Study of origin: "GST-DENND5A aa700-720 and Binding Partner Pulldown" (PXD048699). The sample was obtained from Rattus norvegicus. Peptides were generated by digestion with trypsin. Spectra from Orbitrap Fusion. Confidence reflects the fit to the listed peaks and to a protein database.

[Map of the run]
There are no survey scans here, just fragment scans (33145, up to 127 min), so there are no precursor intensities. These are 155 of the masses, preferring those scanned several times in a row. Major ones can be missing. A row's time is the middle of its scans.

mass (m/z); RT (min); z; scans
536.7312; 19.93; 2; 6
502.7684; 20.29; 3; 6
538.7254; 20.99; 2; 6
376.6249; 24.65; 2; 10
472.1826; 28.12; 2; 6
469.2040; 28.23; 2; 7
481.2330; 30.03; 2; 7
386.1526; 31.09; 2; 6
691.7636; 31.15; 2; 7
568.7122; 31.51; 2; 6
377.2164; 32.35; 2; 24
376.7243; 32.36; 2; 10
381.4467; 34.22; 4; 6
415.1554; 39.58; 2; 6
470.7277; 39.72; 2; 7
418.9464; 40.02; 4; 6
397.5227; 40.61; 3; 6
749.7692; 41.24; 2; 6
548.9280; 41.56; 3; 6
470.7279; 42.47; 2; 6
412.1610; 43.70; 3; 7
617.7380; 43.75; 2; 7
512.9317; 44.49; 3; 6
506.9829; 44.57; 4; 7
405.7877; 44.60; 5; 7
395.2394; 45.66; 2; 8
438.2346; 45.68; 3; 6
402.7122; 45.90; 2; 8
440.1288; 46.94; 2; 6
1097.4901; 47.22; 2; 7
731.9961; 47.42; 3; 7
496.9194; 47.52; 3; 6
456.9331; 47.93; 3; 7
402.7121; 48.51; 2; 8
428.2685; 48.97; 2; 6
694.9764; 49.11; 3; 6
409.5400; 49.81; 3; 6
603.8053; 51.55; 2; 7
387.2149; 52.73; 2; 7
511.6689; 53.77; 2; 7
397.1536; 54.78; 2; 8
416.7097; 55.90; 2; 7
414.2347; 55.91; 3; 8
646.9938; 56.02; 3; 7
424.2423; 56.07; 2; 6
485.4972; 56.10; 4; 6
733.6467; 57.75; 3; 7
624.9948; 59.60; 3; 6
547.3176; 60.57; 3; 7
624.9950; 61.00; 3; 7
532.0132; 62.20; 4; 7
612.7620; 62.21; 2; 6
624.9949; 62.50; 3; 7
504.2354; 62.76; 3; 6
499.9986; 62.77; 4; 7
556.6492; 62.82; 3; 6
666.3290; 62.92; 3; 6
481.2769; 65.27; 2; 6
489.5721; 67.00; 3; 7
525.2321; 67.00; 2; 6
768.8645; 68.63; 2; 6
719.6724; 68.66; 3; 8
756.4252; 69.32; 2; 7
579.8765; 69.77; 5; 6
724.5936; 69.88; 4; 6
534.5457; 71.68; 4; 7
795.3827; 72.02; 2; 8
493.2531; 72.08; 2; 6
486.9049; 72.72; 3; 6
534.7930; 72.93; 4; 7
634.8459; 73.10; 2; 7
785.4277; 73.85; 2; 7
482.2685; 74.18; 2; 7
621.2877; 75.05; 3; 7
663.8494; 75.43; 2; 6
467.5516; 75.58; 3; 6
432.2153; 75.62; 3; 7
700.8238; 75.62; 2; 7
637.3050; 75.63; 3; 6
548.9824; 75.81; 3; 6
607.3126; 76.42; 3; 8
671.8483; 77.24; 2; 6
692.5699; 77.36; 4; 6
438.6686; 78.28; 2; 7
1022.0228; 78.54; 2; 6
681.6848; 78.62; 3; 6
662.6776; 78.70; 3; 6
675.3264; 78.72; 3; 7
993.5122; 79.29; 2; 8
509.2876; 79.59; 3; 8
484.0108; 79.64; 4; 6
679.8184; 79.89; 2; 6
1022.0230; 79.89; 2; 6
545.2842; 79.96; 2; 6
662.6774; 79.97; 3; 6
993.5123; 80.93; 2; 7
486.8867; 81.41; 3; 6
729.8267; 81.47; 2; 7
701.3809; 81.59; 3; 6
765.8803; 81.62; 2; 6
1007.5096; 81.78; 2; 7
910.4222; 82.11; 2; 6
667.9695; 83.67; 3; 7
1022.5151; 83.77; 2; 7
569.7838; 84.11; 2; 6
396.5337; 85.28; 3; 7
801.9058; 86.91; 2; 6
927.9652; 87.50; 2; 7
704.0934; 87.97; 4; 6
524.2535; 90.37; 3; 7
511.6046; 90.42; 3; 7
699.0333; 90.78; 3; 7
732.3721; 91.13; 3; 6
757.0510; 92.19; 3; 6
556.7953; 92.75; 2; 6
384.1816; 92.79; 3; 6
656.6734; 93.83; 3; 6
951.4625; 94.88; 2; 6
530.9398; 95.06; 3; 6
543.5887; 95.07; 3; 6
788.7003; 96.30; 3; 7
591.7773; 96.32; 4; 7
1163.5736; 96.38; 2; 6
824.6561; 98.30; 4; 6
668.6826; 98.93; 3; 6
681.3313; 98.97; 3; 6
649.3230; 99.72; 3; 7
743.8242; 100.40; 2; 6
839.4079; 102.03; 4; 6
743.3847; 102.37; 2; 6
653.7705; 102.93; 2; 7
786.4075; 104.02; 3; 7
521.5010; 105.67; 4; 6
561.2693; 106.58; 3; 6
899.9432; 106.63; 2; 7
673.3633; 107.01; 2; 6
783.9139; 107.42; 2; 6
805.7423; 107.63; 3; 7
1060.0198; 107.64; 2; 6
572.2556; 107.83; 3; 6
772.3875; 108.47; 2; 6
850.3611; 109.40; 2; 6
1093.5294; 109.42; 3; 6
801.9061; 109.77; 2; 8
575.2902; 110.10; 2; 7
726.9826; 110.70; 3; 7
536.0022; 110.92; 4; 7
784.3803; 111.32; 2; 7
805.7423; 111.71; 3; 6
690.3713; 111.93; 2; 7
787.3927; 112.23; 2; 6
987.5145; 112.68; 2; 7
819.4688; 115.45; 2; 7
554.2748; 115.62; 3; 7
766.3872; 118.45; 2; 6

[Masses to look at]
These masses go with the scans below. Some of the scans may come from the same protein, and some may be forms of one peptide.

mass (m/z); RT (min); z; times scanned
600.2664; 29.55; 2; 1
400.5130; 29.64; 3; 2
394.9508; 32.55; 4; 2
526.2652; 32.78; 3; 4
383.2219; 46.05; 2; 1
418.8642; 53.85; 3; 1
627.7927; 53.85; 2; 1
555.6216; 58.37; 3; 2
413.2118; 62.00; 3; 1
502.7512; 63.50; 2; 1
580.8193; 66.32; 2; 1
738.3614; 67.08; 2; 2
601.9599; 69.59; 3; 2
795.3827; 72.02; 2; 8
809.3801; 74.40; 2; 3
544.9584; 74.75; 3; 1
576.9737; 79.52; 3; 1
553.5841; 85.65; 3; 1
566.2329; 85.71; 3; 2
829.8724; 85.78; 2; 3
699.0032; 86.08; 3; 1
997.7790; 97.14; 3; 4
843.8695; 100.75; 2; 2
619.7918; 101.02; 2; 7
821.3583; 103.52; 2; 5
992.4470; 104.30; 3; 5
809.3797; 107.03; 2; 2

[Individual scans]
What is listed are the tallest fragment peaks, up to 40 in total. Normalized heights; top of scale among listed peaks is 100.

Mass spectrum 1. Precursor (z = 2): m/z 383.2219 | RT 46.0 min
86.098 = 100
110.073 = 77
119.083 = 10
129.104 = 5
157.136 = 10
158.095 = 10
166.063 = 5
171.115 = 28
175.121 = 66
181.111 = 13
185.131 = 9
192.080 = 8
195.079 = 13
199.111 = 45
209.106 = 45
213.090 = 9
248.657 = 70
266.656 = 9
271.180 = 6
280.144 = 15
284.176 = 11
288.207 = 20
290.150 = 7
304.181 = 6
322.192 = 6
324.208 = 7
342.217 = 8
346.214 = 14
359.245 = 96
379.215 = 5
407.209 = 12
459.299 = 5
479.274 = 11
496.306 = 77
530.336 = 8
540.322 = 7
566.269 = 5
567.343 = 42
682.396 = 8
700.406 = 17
Match: (+27.99)-GLAHAIR
ID confidence: probable
From: Glutathione S-transferase Mu 7 (Gstm7, P08009) (or a close relative)
Ions assigned: immonium L/I at 86.098, immonium H at 110.073, internal-LA-CO at 157.136, y1-NH3 at 158.095, a2 at 171.115, y1 at 175.121, internal-AH-CO at 181.111, internal-LA at 185.131, b2 at 199.111, internal-AH at 209.106, y4++ at 248.657, y2-NH3 at 271.180, internal-AHA at 280.144, y5++ at 284.176, y2 at 288.207, internal-LAH at 322.192, y3-NH3 at 342.217, y3 at 359.245, a4 at 379.215, b4 at 407.209, y4-NH3 at 479.274, y4 at 496.306, y5 at 567.343

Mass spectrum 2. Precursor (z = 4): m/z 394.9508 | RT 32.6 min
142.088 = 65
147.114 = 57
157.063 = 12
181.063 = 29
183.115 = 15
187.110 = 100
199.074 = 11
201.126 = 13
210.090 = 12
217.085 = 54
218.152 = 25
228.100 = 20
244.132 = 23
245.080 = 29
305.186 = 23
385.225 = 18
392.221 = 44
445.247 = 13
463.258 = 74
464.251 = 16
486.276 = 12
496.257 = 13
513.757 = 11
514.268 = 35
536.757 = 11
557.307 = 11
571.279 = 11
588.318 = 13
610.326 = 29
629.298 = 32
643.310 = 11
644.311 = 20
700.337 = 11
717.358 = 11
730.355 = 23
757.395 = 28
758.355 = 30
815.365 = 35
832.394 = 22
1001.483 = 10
Match: LDELRDEGK(+58.01)ASSAK
ID confidence: unlikely
Ions assigned: y1 at 147.114, a2 at 201.126, y2 at 218.152, y3 at 305.186, internal-LRD at 385.225, y4 at 392.221, y5-H2O at 445.247, y5 at 463.258, internal-DELR at 514.268, y11++ at 610.326

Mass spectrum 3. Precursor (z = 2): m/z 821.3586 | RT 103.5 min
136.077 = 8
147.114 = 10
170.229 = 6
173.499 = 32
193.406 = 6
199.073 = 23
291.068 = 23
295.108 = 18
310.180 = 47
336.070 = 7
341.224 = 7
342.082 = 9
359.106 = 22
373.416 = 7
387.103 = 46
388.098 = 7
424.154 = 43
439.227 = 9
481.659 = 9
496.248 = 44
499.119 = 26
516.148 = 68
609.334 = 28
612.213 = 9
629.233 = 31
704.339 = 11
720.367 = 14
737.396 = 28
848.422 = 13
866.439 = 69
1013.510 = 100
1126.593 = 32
Match: (-17.03)-QNC(+58.01)ELFEQLGEYK
ID confidence: confident
Ions assigned: immonium Y at 136.077, y1 at 147.114, internal-C(+58.01)E at 291.068, y2 at 310.180, a3 at 359.106, b3 at 387.103, y3 at 439.227, y4 at 496.248, b4-NH3 at 499.119, b4 at 516.148, y5 at 609.334, b5 at 629.233, y6-NH3 at 720.367, y6 at 737.396, y7-H2O at 848.422, y7 at 866.439, y8 at 1013.510, y9 at 1126.593

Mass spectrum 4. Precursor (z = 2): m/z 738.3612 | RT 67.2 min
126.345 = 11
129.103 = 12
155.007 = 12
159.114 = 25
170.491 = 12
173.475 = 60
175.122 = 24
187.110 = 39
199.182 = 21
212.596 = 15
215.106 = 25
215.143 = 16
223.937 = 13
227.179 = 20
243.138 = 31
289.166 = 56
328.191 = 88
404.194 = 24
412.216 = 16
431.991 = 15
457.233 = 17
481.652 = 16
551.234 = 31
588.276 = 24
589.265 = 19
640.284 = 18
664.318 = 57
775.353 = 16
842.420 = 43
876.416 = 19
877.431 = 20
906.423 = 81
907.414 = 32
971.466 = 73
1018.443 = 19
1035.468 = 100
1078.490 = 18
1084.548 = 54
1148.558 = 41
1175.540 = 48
Match: VDILENQLM(+15.99)DNR
ID confidence: confident
From: Glutathione S-transferase Mu 7 (Gstm7, P08009)
Ions assigned: y1 at 175.122, a2 at 187.110, internal-IL-CO at 199.182, b2 at 215.106, internal-LE-CO at 215.143, internal-IL at 227.179, internal-LE at 243.138, y2 at 289.166, b3 at 328.191, y3 at 404.194, y4 at 551.234, y5 at 664.318, y6-NH3 at 775.353, y7-CH4SO at 842.420, y7 at 906.423, y8-CH4SO at 971.466, y8-NH3 at 1018.443, y8 at 1035.468, y9-CH4SO at 1084.548, y9 at 1148.558

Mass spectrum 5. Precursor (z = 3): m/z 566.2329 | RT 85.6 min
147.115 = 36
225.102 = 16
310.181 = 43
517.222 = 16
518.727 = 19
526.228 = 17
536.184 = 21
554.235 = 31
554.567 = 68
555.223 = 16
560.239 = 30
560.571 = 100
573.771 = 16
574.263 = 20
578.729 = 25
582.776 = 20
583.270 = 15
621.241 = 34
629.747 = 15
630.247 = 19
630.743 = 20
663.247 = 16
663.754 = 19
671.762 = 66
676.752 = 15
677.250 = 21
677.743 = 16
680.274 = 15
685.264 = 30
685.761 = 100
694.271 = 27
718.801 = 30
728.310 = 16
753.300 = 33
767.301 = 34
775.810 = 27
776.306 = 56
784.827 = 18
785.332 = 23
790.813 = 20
Match: QNC(+58.01)ELFEQLGEYK, carrying a calcium ion in place of two protons (+37.947 Da) at an undetermined site
ID confidence: unlikely
Ions assigned: y1 at 147.115, b2-H2O at 225.102, y2 at 310.181, y8-H2O++ at 517.222, y8++ at 526.228, parent-H2O+++ at 560.239, parent-NH3+++ at 560.571, y9-H2O++ at 573.771, y9-NH3++ at 574.263, y9++ at 582.776, y11-H2O++ at 718.801, y12-H2O++ at 775.810, b6-NH3 at 776.306, y12++ at 784.827, y12++ isotope at 785.332

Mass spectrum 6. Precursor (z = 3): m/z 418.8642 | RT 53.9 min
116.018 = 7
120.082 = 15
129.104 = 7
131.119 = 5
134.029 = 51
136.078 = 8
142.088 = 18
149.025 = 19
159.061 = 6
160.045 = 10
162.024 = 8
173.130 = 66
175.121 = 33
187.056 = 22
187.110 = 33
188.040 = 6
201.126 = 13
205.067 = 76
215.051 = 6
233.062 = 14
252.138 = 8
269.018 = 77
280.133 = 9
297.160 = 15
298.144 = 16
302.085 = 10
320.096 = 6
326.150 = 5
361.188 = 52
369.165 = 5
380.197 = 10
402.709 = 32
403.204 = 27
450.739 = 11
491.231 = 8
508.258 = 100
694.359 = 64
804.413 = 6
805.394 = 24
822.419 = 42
Match: C(+58.01)ASLQK(+58.01)FGER
ID confidence: possible
Competing matches: C(+58.01)ASIQK(+58.01)FGER [unlikely]
Mass alone cannot separate the I and L versions.
Ions assigned, assuming the first: immonium F at 120.082, a1 at 134.029, internal-SL-CO at 173.130, y1 at 175.121, internal-SL at 201.126, a2 at 205.067, b2-H2O at 215.051, b2 at 233.062, b3-H2O at 302.085, b3 at 320.096, y3 at 361.188, y6-H2O++ at 402.709, y6-NH3++ at 403.204, y4-NH3 at 491.231, y4 at 508.258, y5 at 694.359, y6-H2O at 804.413, y6-NH3 at 805.394, y6 at 822.419

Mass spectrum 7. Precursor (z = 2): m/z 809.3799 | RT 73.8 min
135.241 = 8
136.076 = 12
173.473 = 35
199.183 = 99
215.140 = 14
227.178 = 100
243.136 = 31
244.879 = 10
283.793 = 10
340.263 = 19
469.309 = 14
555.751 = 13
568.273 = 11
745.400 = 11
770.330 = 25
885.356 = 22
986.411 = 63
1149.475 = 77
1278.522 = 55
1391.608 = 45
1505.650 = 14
Match: LLLEYTDS(+27.99)SYEEK
ID confidence: possible
Competing matches: LLLEYTDSS(+27.99)YEEK [possible]
Same sequence; the site is what is uncertain.
From: Glutathione S-transferase Mu 7 (Gstm7, P08009) (or a close relative)
Ions assigned, assuming the first: immonium Y at 136.076, a2 at 199.183, internal-LE-CO at 215.140, b2 at 227.178, internal-LE at 243.136, b3 at 340.263, b4 at 469.309, y4 at 568.273, y6 at 770.330, y7 at 885.356, y8 at 986.411, y9 at 1149.475, y10 at 1278.522, y11 at 1391.608

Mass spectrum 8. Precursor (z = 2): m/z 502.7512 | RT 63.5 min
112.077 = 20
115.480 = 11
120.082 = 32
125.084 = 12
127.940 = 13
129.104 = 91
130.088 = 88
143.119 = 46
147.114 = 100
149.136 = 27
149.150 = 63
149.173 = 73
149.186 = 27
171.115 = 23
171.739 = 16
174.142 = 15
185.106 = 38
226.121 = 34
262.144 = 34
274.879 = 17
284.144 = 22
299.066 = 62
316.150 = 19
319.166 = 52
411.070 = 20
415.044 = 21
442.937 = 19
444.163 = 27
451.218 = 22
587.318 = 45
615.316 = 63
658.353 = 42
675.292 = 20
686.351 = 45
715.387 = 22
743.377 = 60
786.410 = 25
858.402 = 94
Match: (+27.99)-RPWFAGDK
ID confidence: probable
From: Glutathione S-transferase Mu 7 (Gstm7, P08009) (or a close relative)
Ions assigned: immonium F at 120.082, y1-H2O at 129.104, y1-NH3 at 130.088, y1 at 147.114, b1 at 185.106, y2 at 262.144, internal-PW at 284.144, y3 at 319.166, b3-NH3 at 451.218, a4 at 587.318, b4 at 615.316, a5 at 658.353, b5 at 686.351, b6 at 743.377, b7 at 858.402

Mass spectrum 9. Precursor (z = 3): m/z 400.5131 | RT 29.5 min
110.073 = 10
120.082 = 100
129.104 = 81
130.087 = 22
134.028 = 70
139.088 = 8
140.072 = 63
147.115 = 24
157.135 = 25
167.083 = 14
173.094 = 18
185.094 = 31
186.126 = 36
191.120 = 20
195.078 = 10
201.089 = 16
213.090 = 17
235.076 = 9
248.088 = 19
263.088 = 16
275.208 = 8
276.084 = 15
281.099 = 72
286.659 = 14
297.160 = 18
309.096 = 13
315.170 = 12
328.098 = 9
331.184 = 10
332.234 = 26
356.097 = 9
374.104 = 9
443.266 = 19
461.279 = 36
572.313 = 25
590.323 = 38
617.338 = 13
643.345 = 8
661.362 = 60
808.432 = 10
Match: ETC(+58.01)FAEEGKK
ID confidence: confident
Ions assigned: immonium F at 120.082, y1-H2O at 129.104, y1-NH3 at 130.087, y1 at 147.115, internal-AE-CO at 173.094, internal-GK at 186.126, internal-AE at 201.089, b2-H2O at 213.090, internal-C(+58.01)F-CO at 281.099, y5-H2O++ at 286.659, internal-EGK-H2O at 297.160, internal-C(+58.01)F at 309.096, internal-EGK at 315.170, y6++ at 331.184, y3 at 332.234, b3-H2O at 374.104, y4-H2O at 443.266, y4 at 461.279, y5-H2O at 572.313, y5 at 590.323, y6-H2O at 643.345, y6 at 661.362, y7 at 808.432

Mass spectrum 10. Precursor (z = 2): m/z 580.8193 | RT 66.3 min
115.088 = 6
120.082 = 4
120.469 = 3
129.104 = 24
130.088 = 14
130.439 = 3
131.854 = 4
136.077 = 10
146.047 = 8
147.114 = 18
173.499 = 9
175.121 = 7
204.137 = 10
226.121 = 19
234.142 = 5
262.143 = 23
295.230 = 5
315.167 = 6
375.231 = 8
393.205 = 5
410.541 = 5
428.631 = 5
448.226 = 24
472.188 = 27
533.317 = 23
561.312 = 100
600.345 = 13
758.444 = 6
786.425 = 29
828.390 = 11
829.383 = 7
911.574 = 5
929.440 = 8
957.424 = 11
Match: no peptide assigned

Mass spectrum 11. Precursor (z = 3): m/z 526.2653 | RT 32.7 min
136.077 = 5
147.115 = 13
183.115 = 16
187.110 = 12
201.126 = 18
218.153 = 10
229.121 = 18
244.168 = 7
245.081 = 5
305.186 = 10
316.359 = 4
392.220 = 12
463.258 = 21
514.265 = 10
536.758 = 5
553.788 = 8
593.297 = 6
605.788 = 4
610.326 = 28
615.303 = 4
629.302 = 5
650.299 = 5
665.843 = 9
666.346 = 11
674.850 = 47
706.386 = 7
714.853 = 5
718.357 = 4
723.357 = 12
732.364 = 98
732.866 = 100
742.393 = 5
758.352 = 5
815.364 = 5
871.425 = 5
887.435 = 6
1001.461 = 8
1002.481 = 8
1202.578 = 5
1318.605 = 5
Match: LDELRDEGK(+58.01)ASSAK
ID confidence: likely
Ions assigned: y1 at 147.115, a2 at 201.126, y2 at 218.153, b2 at 229.121, internal-DE at 245.081, y3 at 305.186, y4 at 392.220, y5 at 463.258, internal-DELR at 514.265, y10++ at 553.788, b10++ at 593.297, y11++ at 610.326, y12-H2O++ at 665.843, y12-H2O++ isotope at 666.346, y12++ at 674.850, y7 at 706.386, y13-H2O++ at 723.357, y13++ at 732.364, y13++ isotope at 732.866, b7 at 871.425

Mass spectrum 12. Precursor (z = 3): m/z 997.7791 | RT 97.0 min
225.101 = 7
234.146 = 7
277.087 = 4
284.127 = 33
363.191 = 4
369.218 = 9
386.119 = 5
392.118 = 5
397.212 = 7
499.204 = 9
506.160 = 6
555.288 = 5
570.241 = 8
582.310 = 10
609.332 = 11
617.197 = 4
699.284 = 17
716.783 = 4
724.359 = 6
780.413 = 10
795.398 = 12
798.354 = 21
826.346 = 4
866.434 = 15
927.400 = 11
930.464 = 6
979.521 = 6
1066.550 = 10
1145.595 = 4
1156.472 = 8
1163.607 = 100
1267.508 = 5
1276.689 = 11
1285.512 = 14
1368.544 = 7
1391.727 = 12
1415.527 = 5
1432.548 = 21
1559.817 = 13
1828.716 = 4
Match: SHC(+58.01)IAEVENDEM(+15.99)PADLPSLAADFVESK
ID confidence: possible
Competing matches: SHC(+58.01)LAEVENDEM(+15.99)PADLPSLAADFVESK [possible]
Mass alone cannot separate the I and L versions.
Ions assigned, assuming the first: b2 at 225.101, y2 at 234.146, internal-EM(+15.99) at 277.087, internal-PAD at 284.127, y3 at 363.191, internal-PSLA at 369.218, b3 at 386.119, internal-DEM(+15.99) at 392.118, internal-PADL at 397.212, b4 at 499.204, internal-NDEM(+15.99) at 506.160, b5 at 570.241, y11++ at 582.310, y5 at 609.332, b6 at 699.284, b12++ at 716.783, y6 at 724.359, y15++ at 780.413, y7 at 795.398, b7 at 798.354, y8 at 866.434, b8 at 927.400, y9 at 979.521, y10 at 1066.550, y11-H2O at 1145.595, b10 at 1156.472, y11 at 1163.607, b11-H2O at 1267.508, y12 at 1276.689, b11 at 1285.512, y13 at 1391.727, b12-NH3 at 1415.527, b12 at 1432.548, y15 at 1559.817

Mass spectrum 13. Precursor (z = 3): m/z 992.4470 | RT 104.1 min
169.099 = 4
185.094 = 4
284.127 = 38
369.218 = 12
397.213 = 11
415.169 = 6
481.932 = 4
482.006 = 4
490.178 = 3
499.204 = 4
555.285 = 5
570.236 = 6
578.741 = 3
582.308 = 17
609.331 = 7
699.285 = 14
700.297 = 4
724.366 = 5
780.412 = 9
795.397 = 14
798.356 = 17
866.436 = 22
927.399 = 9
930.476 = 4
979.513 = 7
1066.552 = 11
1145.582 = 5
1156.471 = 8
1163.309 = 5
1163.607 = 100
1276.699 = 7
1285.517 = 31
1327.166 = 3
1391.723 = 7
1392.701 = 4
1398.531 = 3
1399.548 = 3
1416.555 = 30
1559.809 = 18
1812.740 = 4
Match: SHC(+58.01)IAEVENDEMPADLPSLAADFVESK
ID confidence: possible
Competing matches: SHC(+58.01)LAEVENDEMPADLPSLAADFVESK [possible]
Mass alone cannot separate the I and L versions.
Ions assigned, assuming the first: internal-PA at 169.099, internal-PS at 185.094, internal-PAD at 284.127, internal-PSLA at 369.218, internal-PADL at 397.213, internal-MPAD at 415.169, b4 at 499.204, internal-PSLAAD at 555.285, b5 at 570.236, b10++ at 578.741, y11++ at 582.308, y5 at 609.331, b6 at 699.285, y6 at 724.366, y15++ at 780.412, y7 at 795.397, b7 at 798.356, y8 at 866.436, b8 at 927.399, y9 at 979.513, y10 at 1066.552, b10 at 1156.471, y11 at 1163.607, y12 at 1276.699, b11 at 1285.517, y13 at 1391.723, b12 at 1416.555, y15 at 1559.809

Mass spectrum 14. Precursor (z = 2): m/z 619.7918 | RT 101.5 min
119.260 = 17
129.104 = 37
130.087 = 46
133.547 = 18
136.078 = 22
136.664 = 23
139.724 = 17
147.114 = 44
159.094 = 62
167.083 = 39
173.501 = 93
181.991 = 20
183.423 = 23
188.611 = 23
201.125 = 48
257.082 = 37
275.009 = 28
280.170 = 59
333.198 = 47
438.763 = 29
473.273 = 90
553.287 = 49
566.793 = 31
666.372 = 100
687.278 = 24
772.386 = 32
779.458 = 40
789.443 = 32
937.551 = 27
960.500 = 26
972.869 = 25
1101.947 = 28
Match: no peptide assigned

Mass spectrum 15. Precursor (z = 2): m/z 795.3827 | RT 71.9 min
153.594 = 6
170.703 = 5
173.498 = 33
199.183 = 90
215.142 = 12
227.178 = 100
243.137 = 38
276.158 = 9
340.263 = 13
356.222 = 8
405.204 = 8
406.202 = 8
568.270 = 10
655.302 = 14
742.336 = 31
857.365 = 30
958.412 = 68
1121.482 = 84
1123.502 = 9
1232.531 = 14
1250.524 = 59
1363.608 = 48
Match: LLLEYTDSSYEEK
ID confidence: confident
From: Glutathione S-transferase Mu 7 (Gstm7, P08009) (or a close relative)
Ions assigned: a2 at 199.183, internal-LE-CO at 215.142, b2 at 227.178, internal-LE at 243.137, y2 at 276.158, b3 at 340.263, internal-LLE at 356.222, y3 at 405.204, internal-LEY at 406.202, y4 at 568.270, y5 at 655.302, y6 at 742.336, y7 at 857.365, y8 at 958.412, y9 at 1121.482, y10 at 1250.524, y11 at 1363.608

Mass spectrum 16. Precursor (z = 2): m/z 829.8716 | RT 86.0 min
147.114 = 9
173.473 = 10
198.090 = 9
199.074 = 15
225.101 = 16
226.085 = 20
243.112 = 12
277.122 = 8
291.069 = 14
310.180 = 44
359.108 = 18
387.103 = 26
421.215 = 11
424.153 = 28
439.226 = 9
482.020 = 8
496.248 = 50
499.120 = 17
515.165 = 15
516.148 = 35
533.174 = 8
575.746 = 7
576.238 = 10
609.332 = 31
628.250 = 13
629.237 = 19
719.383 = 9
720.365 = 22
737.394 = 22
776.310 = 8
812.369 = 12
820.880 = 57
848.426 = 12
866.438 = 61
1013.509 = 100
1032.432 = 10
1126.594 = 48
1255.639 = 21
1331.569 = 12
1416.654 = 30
Compared with scan 3, this peptide measures about 17.03 Da heavier. Shared peaks include scan 3's y2, y3, y4, y5, y6, y7, y8 and y9. Moved by the same mass: that scan's b4 to 533.174.
Match: QNC(+58.01)ELFEQLGEYK
ID confidence: confident
Ions assigned: y1 at 147.114, b2-H2O at 225.101, b2-NH3 at 226.085, b2 at 243.112, internal-FE at 277.122, internal-C(+58.01)E at 291.069, y2 at 310.180, b3-NH3 at 387.103, y3-H2O at 421.215, y3 at 439.226, y4 at 496.248, b4-H2O at 515.165, b4-NH3 at 516.148, b4 at 533.174, y5 at 609.332, b5-H2O at 628.250, b5-NH3 at 629.237, y6-H2O at 719.383, y6-NH3 at 720.365, y6 at 737.394, b6-NH3 at 776.310, parent-H2O++ at 820.880, y7-H2O at 848.426, y7 at 866.438, y8 at 1013.509, b8-H2O at 1032.432, y9 at 1126.594, y10 at 1255.639, b11-H2O at 1331.569, y11 at 1416.654

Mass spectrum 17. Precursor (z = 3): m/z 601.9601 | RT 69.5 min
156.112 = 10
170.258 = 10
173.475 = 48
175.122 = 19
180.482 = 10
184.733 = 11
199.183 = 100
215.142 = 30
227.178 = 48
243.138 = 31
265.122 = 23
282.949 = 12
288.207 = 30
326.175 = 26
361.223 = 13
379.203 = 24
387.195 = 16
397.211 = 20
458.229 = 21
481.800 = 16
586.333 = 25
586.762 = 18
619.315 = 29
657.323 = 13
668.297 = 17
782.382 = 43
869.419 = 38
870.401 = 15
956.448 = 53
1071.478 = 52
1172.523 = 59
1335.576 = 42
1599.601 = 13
Compared with scan 15, this peptide measures about 214.11 Da heavier. Shared peaks include that scan's b2. Shifted by that mass: scan 15's y3 to 619.315 (y4 here), y4 to 782.382 (y5 here), y5 to 869.419 (y6 here), y6 to 956.448 (y7 here), y7 to 1071.478 (y8 here).
Match: LLLEYTDSSYEEK(+58.01)R
ID confidence: likely
From: Glutathione S-transferase Mu 7 (Gstm7, P08009) (or a close relative), if the peptide is right
Ions assigned: y1 at 175.122, a2 at 199.183, internal-LE-CO at 215.142, b2 at 227.178, internal-LE at 243.138, internal-YT at 265.122, y2 at 361.223, y9++ at 586.762, y4 at 619.315, y10++ at 668.297, y5 at 782.382, y6 at 869.419, y7 at 956.448, y8 at 1071.478, y9 at 1172.523, y10 at 1335.576

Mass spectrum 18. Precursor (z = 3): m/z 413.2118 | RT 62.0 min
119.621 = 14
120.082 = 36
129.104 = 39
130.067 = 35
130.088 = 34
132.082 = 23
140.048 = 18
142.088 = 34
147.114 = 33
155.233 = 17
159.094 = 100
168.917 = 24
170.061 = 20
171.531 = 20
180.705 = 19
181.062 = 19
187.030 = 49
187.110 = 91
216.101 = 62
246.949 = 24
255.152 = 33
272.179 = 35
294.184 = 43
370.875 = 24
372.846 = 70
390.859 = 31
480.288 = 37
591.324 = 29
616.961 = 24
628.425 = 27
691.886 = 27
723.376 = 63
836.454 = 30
Match: SQWLNEK(+58.01)FK
ID confidence: likely
From: Glutathione S-transferase Mu 7 (Gstm7, P08009) (or a close relative), if the peptide is right
Ions assigned: immonium F at 120.082, y1-H2O at 129.104, y1-NH3 at 130.088, y1 at 147.114, immonium W at 159.094, b2 at 216.101, y2 at 294.184, y3 at 480.288, y4-H2O at 591.324, y5 at 723.376, y6 at 836.454

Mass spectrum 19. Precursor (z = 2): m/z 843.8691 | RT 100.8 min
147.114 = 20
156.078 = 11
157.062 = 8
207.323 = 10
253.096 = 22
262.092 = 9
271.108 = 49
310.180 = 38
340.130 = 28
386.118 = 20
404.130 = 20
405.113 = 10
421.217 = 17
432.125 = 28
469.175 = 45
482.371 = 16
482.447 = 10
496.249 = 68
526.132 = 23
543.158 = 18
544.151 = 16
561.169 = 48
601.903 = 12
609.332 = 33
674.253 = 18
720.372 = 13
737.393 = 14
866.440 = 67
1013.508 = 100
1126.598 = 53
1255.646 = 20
Against scan 16, the neutral mass is about 28.00 Da heavier. The peaks in common include that scan's y2, y4, y5, y6, y7, y8, y9 and y10. Moved by the same mass: scan 16's b2 to 271.108, b4 to 561.169.
Match: (+27.99)-QNC(+58.01)ELFEQLGEYK
ID confidence: probable
Ions assigned: y1 at 147.114, b1 at 157.062, b2-H2O at 253.096, b2 at 271.108, y2 at 310.180, a3 at 404.130, internal-NC(+58.01)E at 405.113, y3-H2O at 421.217, b3 at 432.125, y4 at 496.249, b4-H2O at 543.158, b4 at 561.169, y5 at 609.332, b5 at 674.253, y6-NH3 at 720.372, y6 at 737.393, y7 at 866.440, y8 at 1013.508, y9 at 1126.598, y10 at 1255.646

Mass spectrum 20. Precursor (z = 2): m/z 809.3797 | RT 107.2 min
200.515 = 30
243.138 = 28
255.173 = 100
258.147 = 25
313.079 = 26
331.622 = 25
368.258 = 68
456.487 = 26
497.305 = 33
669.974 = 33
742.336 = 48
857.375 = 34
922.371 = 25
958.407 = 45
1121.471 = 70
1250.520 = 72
Match: (+27.99)-LLLEYTDSSYEEK
ID confidence: possible
From: Glutathione S-transferase Mu 7 (Gstm7, P08009) (or a close relative), if the peptide is right
Ions assigned: internal-LE at 243.138, b2 at 255.173, y2-H2O at 258.147, b3 at 368.258, b4 at 497.305, y6 at 742.336, y7 at 857.375, y8 at 958.407, y9 at 1121.471, y10 at 1250.520

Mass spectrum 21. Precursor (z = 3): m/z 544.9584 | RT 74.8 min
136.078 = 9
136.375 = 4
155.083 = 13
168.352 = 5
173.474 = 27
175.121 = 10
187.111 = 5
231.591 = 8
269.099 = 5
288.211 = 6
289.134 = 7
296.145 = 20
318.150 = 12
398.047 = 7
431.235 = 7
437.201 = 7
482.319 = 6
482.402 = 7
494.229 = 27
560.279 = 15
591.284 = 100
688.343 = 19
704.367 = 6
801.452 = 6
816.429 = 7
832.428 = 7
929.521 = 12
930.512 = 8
Match: LKPGYLEQLPGMMR
ID confidence: probable
From: Glutathione S-transferase Mu 7 (Gstm7, P08009)
Ions assigned: immonium Y at 136.078, internal-PG at 155.083, y1 at 175.121, y2-NH3 at 289.134, y5++ at 296.145, internal-PGY at 318.150, internal-PGYL at 431.235, y3 at 437.201, y4 at 494.229, internal-PGYLE at 560.279, y5 at 591.284, internal-PGYLEQ at 688.343, y6 at 704.367, b7 at 801.452, y7 at 832.428, b8 at 929.521

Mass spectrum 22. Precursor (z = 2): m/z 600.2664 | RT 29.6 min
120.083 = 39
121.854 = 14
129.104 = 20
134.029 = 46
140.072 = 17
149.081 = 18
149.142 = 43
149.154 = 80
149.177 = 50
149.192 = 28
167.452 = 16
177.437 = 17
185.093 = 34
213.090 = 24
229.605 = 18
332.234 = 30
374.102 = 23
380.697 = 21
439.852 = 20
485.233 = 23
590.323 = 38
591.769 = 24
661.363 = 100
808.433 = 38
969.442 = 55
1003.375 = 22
Same neutral mass as scan 9, in a different charge state and at about the same time. The peaks in common include scan 9's y3, y5, y6 and y7.
Match: ETC(+58.01)FAEEGKK
ID confidence: confident
Ions assigned: immonium F at 120.083, y1-H2O at 129.104, b2-H2O at 213.090, y3 at 332.234, y8++ at 485.233, y5 at 590.323, y6 at 661.363, y7 at 808.433, y8 at 969.442

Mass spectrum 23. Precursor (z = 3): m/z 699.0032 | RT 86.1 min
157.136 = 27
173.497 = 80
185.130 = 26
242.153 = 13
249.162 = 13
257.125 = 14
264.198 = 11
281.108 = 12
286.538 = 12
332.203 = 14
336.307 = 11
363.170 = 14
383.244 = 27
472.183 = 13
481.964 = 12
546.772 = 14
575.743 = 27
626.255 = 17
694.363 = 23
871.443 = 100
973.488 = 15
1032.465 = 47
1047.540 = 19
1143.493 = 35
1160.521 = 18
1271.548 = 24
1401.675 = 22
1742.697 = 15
Match: IAFAQYLQQC(+58.01)PFEDHVK
ID confidence: probable
Ions assigned: a2 at 157.136, b2 at 185.130, internal-LQ at 242.153, b3 at 332.203, internal-AQY at 363.170, y3 at 383.244, b6 at 694.363, y7 at 871.443, y8 at 1032.465, y9-NH3 at 1143.493, y9 at 1160.521, y10-NH3 at 1271.548, y11 at 1401.675

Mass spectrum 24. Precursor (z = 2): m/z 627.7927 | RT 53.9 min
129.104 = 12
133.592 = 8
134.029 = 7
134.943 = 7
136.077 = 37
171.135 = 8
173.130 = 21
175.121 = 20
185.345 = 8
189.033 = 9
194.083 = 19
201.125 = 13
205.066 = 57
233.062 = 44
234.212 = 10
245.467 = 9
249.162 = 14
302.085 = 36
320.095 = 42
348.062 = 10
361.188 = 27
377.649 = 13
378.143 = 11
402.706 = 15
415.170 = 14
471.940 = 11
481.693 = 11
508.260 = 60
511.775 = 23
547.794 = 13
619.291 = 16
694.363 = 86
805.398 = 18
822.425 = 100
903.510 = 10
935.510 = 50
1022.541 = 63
Match: C(+58.01)ASLQK(+58.01)FGER
ID confidence: possible
Competing matches: C(+58.01)ASIQK(+58.01)FGER [unlikely]
Mass alone cannot separate the I and L versions.
Ions assigned, assuming the first: a1 at 134.029, internal-SL-CO at 173.130, y1 at 175.121, internal-SL at 201.125, a2 at 205.066, b2 at 233.062, b3-H2O at 302.085, b3 at 320.095, y3 at 361.188, y6-H2O++ at 402.706, b4-H2O at 415.170, y4 at 508.260, y8++ at 511.775, parent-NH3++ at 619.291, y5 at 694.363, y6-NH3 at 805.398, y6 at 822.425, y7 at 935.510, y8 at 1022.541

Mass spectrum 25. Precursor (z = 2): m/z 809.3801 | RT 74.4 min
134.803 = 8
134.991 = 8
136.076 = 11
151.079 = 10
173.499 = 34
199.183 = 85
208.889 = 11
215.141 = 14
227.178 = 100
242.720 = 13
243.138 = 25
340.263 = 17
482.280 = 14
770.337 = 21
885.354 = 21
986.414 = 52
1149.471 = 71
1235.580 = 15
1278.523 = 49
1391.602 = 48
Match: LLLEYTDS(+27.99)SYEEK
ID confidence: unlikely
Competing matches: LLLEYTDSS(+27.99)YEEK [unlikely]
Same sequence; the site is what is uncertain.
From: Glutathione S-transferase Mu 7 (Gstm7, P08009) (or a close relative), if the peptide is right
Ions assigned, assuming the first: immonium Y at 136.076, a2 at 199.183, internal-LE-CO at 215.141, b2 at 227.178, internal-LE at 243.138, b3 at 340.263, y6 at 770.337, y7 at 885.354, y8 at 986.414, y9 at 1149.471, y10 at 1278.523, y11 at 1391.602

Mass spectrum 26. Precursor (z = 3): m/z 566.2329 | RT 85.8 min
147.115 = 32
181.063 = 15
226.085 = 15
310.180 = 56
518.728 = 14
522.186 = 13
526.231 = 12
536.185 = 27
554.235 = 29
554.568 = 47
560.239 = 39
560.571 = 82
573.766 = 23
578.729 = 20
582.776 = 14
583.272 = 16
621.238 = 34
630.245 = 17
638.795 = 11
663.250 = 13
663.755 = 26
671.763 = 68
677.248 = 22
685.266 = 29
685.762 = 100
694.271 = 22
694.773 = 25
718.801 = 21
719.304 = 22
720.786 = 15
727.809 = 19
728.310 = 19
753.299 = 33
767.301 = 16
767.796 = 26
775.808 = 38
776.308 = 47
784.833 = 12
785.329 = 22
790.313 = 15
Match: QNC(+58.01)ELFEQLGEYK, carrying a calcium ion in place of two protons (+37.947 Da) at an undetermined site
ID confidence: possible
Ions assigned: y1 at 147.115, b2-NH3 at 226.085, y2 at 310.180, y8++ at 526.231, parent-H2O+++ at 560.239, parent-NH3+++ at 560.571, y9-H2O++ at 573.766, y9++ at 582.776, y11-H2O++ at 718.801, y11-H2O++ isotope at 719.304, y11++ at 727.809, y11++ isotope at 728.310, y12-NH3++ at 776.308, y12++ at 784.833, y12++ isotope at 785.329

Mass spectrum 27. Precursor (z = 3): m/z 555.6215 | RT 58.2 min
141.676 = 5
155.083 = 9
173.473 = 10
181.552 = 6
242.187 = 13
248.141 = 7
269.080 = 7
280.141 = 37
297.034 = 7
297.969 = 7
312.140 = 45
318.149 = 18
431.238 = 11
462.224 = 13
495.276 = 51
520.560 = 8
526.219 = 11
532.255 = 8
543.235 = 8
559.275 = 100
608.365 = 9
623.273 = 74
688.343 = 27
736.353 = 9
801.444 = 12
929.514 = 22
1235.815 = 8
Compared with scan 21, this peptide measures about 31.99 Da heavier. Recurring here: scan 21's b7 and b8. Shifted by that mass, divided by the ion's charge: that scan's y4 to 526.219, y5 to 623.273, y5++ to 312.140, y6 to 736.353.
Match: LKPGYLEQLPGM(+15.99)M(+15.99)R
ID confidence: probable
From: Glutathione S-transferase Mu 7 (Gstm7, P08009)
Ions assigned: b2 at 242.187, y5-CH4SO++ at 280.141, y5++ at 312.140, internal-PGY at 318.149, y4 at 526.219, y5 at 623.273, y6 at 736.353, b7 at 801.444, b8 at 929.514

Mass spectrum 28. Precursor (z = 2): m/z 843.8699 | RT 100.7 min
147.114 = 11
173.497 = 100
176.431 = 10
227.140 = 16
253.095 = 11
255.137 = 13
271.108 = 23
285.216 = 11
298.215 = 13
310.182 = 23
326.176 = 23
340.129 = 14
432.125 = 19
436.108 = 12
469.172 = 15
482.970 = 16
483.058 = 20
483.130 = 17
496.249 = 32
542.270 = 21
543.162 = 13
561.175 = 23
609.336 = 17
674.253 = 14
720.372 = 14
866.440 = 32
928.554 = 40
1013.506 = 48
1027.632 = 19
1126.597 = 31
Same precursor as scan 19 and at about the same time. The peaks in common include that scan's b5, y1, y2, y4, y5, y7, y8 and y9.
Match: (+27.99)-QNC(+58.01)ELFEQLGEYK
ID confidence: probable
Ions assigned: y1 at 147.114, b2-H2O at 253.095, b2 at 271.108, y2 at 310.182, b3 at 432.125, y4 at 496.249, b4-H2O at 543.162, b4 at 561.175, y5 at 609.336, b5 at 674.253, y6-NH3 at 720.372, y7 at 866.440, y8 at 1013.506, y9 at 1126.597

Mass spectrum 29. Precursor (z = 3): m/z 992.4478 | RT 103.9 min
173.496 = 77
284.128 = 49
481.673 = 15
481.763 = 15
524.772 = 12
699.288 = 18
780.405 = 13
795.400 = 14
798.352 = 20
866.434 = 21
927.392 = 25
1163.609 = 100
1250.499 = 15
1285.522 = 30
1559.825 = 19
Match: SHC(+58.01)IAEVENDEMPADLPSLAADFVESK
ID confidence: possible
Competing matches: SHC(+58.01)LAEVENDEMPADLPSLAADFVESK [possible]
Mass alone cannot separate the I and L versions.
Ions assigned, assuming the first: internal-PAD at 284.128, y10-H2O++ at 524.772, b6 at 699.288, y15++ at 780.405, y7 at 795.400, b7 at 798.352, y8 at 866.434, b8 at 927.392, y11 at 1163.609, b11 at 1285.522, y15 at 1559.825

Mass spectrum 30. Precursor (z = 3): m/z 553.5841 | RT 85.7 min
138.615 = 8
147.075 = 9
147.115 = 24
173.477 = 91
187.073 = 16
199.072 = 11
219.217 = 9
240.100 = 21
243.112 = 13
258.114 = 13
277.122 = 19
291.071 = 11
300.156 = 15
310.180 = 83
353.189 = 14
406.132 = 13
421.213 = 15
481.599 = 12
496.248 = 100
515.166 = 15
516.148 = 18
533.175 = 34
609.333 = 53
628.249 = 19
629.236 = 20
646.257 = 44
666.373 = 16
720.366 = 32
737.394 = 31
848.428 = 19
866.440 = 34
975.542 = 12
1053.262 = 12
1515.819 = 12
Same neutral mass as scan 16, at another charge and at about the same time. Recurring here: scan 16's b2, b4, y1, y2, y4, y5, y6 and y7.
Match: QNC(+58.01)ELFEQLGEYK
ID confidence: confident
Ions assigned: y1 at 147.115, internal-GE at 187.073, internal-EQ-H2O at 240.100, b2 at 243.112, internal-EQ at 258.114, internal-FE at 277.122, y2 at 310.180, y3-H2O at 421.213, y4 at 496.248, b4-H2O at 515.166, b4-NH3 at 516.148, b4 at 533.175, y5 at 609.333, b5-H2O at 628.249, b5-NH3 at 629.236, b5 at 646.257, y6-NH3 at 720.366, y6 at 737.394, y7-H2O at 848.428, y7 at 866.440

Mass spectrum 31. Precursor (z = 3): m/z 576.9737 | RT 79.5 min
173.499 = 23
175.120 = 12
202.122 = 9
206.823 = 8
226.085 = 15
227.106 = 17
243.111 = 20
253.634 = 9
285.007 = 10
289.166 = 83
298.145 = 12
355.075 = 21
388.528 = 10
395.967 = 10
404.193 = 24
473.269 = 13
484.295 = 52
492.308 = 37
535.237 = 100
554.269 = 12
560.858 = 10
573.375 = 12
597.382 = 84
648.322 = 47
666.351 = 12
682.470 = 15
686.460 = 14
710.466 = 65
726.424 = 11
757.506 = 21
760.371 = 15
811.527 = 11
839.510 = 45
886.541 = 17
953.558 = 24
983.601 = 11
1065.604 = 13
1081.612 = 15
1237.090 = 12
Against scan 4, this peptide measures about 253.19 Da heavier. Shared peaks include that scan's y1, y2 and y3.
Match: IRVDILENQLMDNR
ID confidence: confident
From: Glutathione S-transferase Mu 7 (Gstm7, P08009)
Ions assigned: y1 at 175.120, internal-NQ at 243.111, y2 at 289.166, y3 at 404.193, b4 at 484.295, y4 at 535.237, b5 at 597.382, y5 at 648.322, a6 at 682.470, b6 at 710.466, b7 at 839.510, b8 at 953.558, b9 at 1081.612

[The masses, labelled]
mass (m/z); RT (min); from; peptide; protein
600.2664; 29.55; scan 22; ETC(+58.01)FAEEGKK; -
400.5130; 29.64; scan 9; ETC(+58.01)FAEEGKK; -
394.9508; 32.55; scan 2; LDELRDEGK(+58.01)ASSAK (only a guess); -
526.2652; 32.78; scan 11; LDELRDEGK(+58.01)ASSAK (uncertain); -
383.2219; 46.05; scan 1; (+27.99)-GLAHAIR; Gstm7 (or a close relative)
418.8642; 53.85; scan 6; C(+58.01)ASLQK(+58.01)FGER (uncertain); -
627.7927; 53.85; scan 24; C(+58.01)ASLQK(+58.01)FGER (uncertain); -
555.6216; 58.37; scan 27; LKPGYLEQLPGM(+15.99)M(+15.99)R; Gstm7
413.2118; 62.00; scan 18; SQWLNEK(+58.01)FK (uncertain); Gstm7 (or a close relative), if the peptide is right
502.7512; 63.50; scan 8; (+27.99)-RPWFAGDK; Gstm7 (or a close relative)
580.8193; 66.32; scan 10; no label; -
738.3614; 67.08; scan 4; VDILENQLM(+15.99)DNR; Gstm7
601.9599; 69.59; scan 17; LLLEYTDSSYEEK(+58.01)R (uncertain); Gstm7 (or a close relative), if the peptide is right
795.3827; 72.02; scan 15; LLLEYTDSSYEEK; Gstm7 (or a close relative)
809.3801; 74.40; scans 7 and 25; LLLEYTDS(+27.99)SYEEK (site uncertain); Gstm7 (or a close relative)
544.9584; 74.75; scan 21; LKPGYLEQLPGMMR; Gstm7
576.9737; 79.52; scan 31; IRVDILENQLMDNR; Gstm7
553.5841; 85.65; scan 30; QNC(+58.01)ELFEQLGEYK; -
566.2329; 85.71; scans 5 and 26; QNC(+58.01)ELFEQLGEYK with a calcium ion in place of two protons (+37.947 Da); the site is not settled (only a guess); -
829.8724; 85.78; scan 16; QNC(+58.01)ELFEQLGEYK; -
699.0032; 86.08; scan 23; IAFAQYLQQC(+58.01)PFEDHVK; -
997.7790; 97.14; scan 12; SHC(+58.01)IAEVENDEM(+15.99)PADLPSLAADFVESK (I or L uncertain); -
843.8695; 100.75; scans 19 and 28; (+27.99)-QNC(+58.01)ELFEQLGEYK; -
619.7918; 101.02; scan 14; no label; -
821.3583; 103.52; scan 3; (-17.03)-QNC(+58.01)ELFEQLGEYK; -
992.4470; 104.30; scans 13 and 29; SHC(+58.01)IAEVENDEMPADLPSLAADFVESK (I or L uncertain); -
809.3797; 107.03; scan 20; (+27.99)-LLLEYTDSSYEEK (only a guess); Gstm7 (or a close relative), if the peptide is right

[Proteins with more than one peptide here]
- Scans 1, 4, 7, 8, 15, 21, 27 and 31: 6 peptides of Glutathione S-transferase Mu 7 (Gstm7, P08009). These scans cover residues 12-31, 95-108, 123-136 and 145-152 of its 218 residues. 3 of the peptides could also come from a close relative. Scans 17, 18, 20 and 25 may belong here too.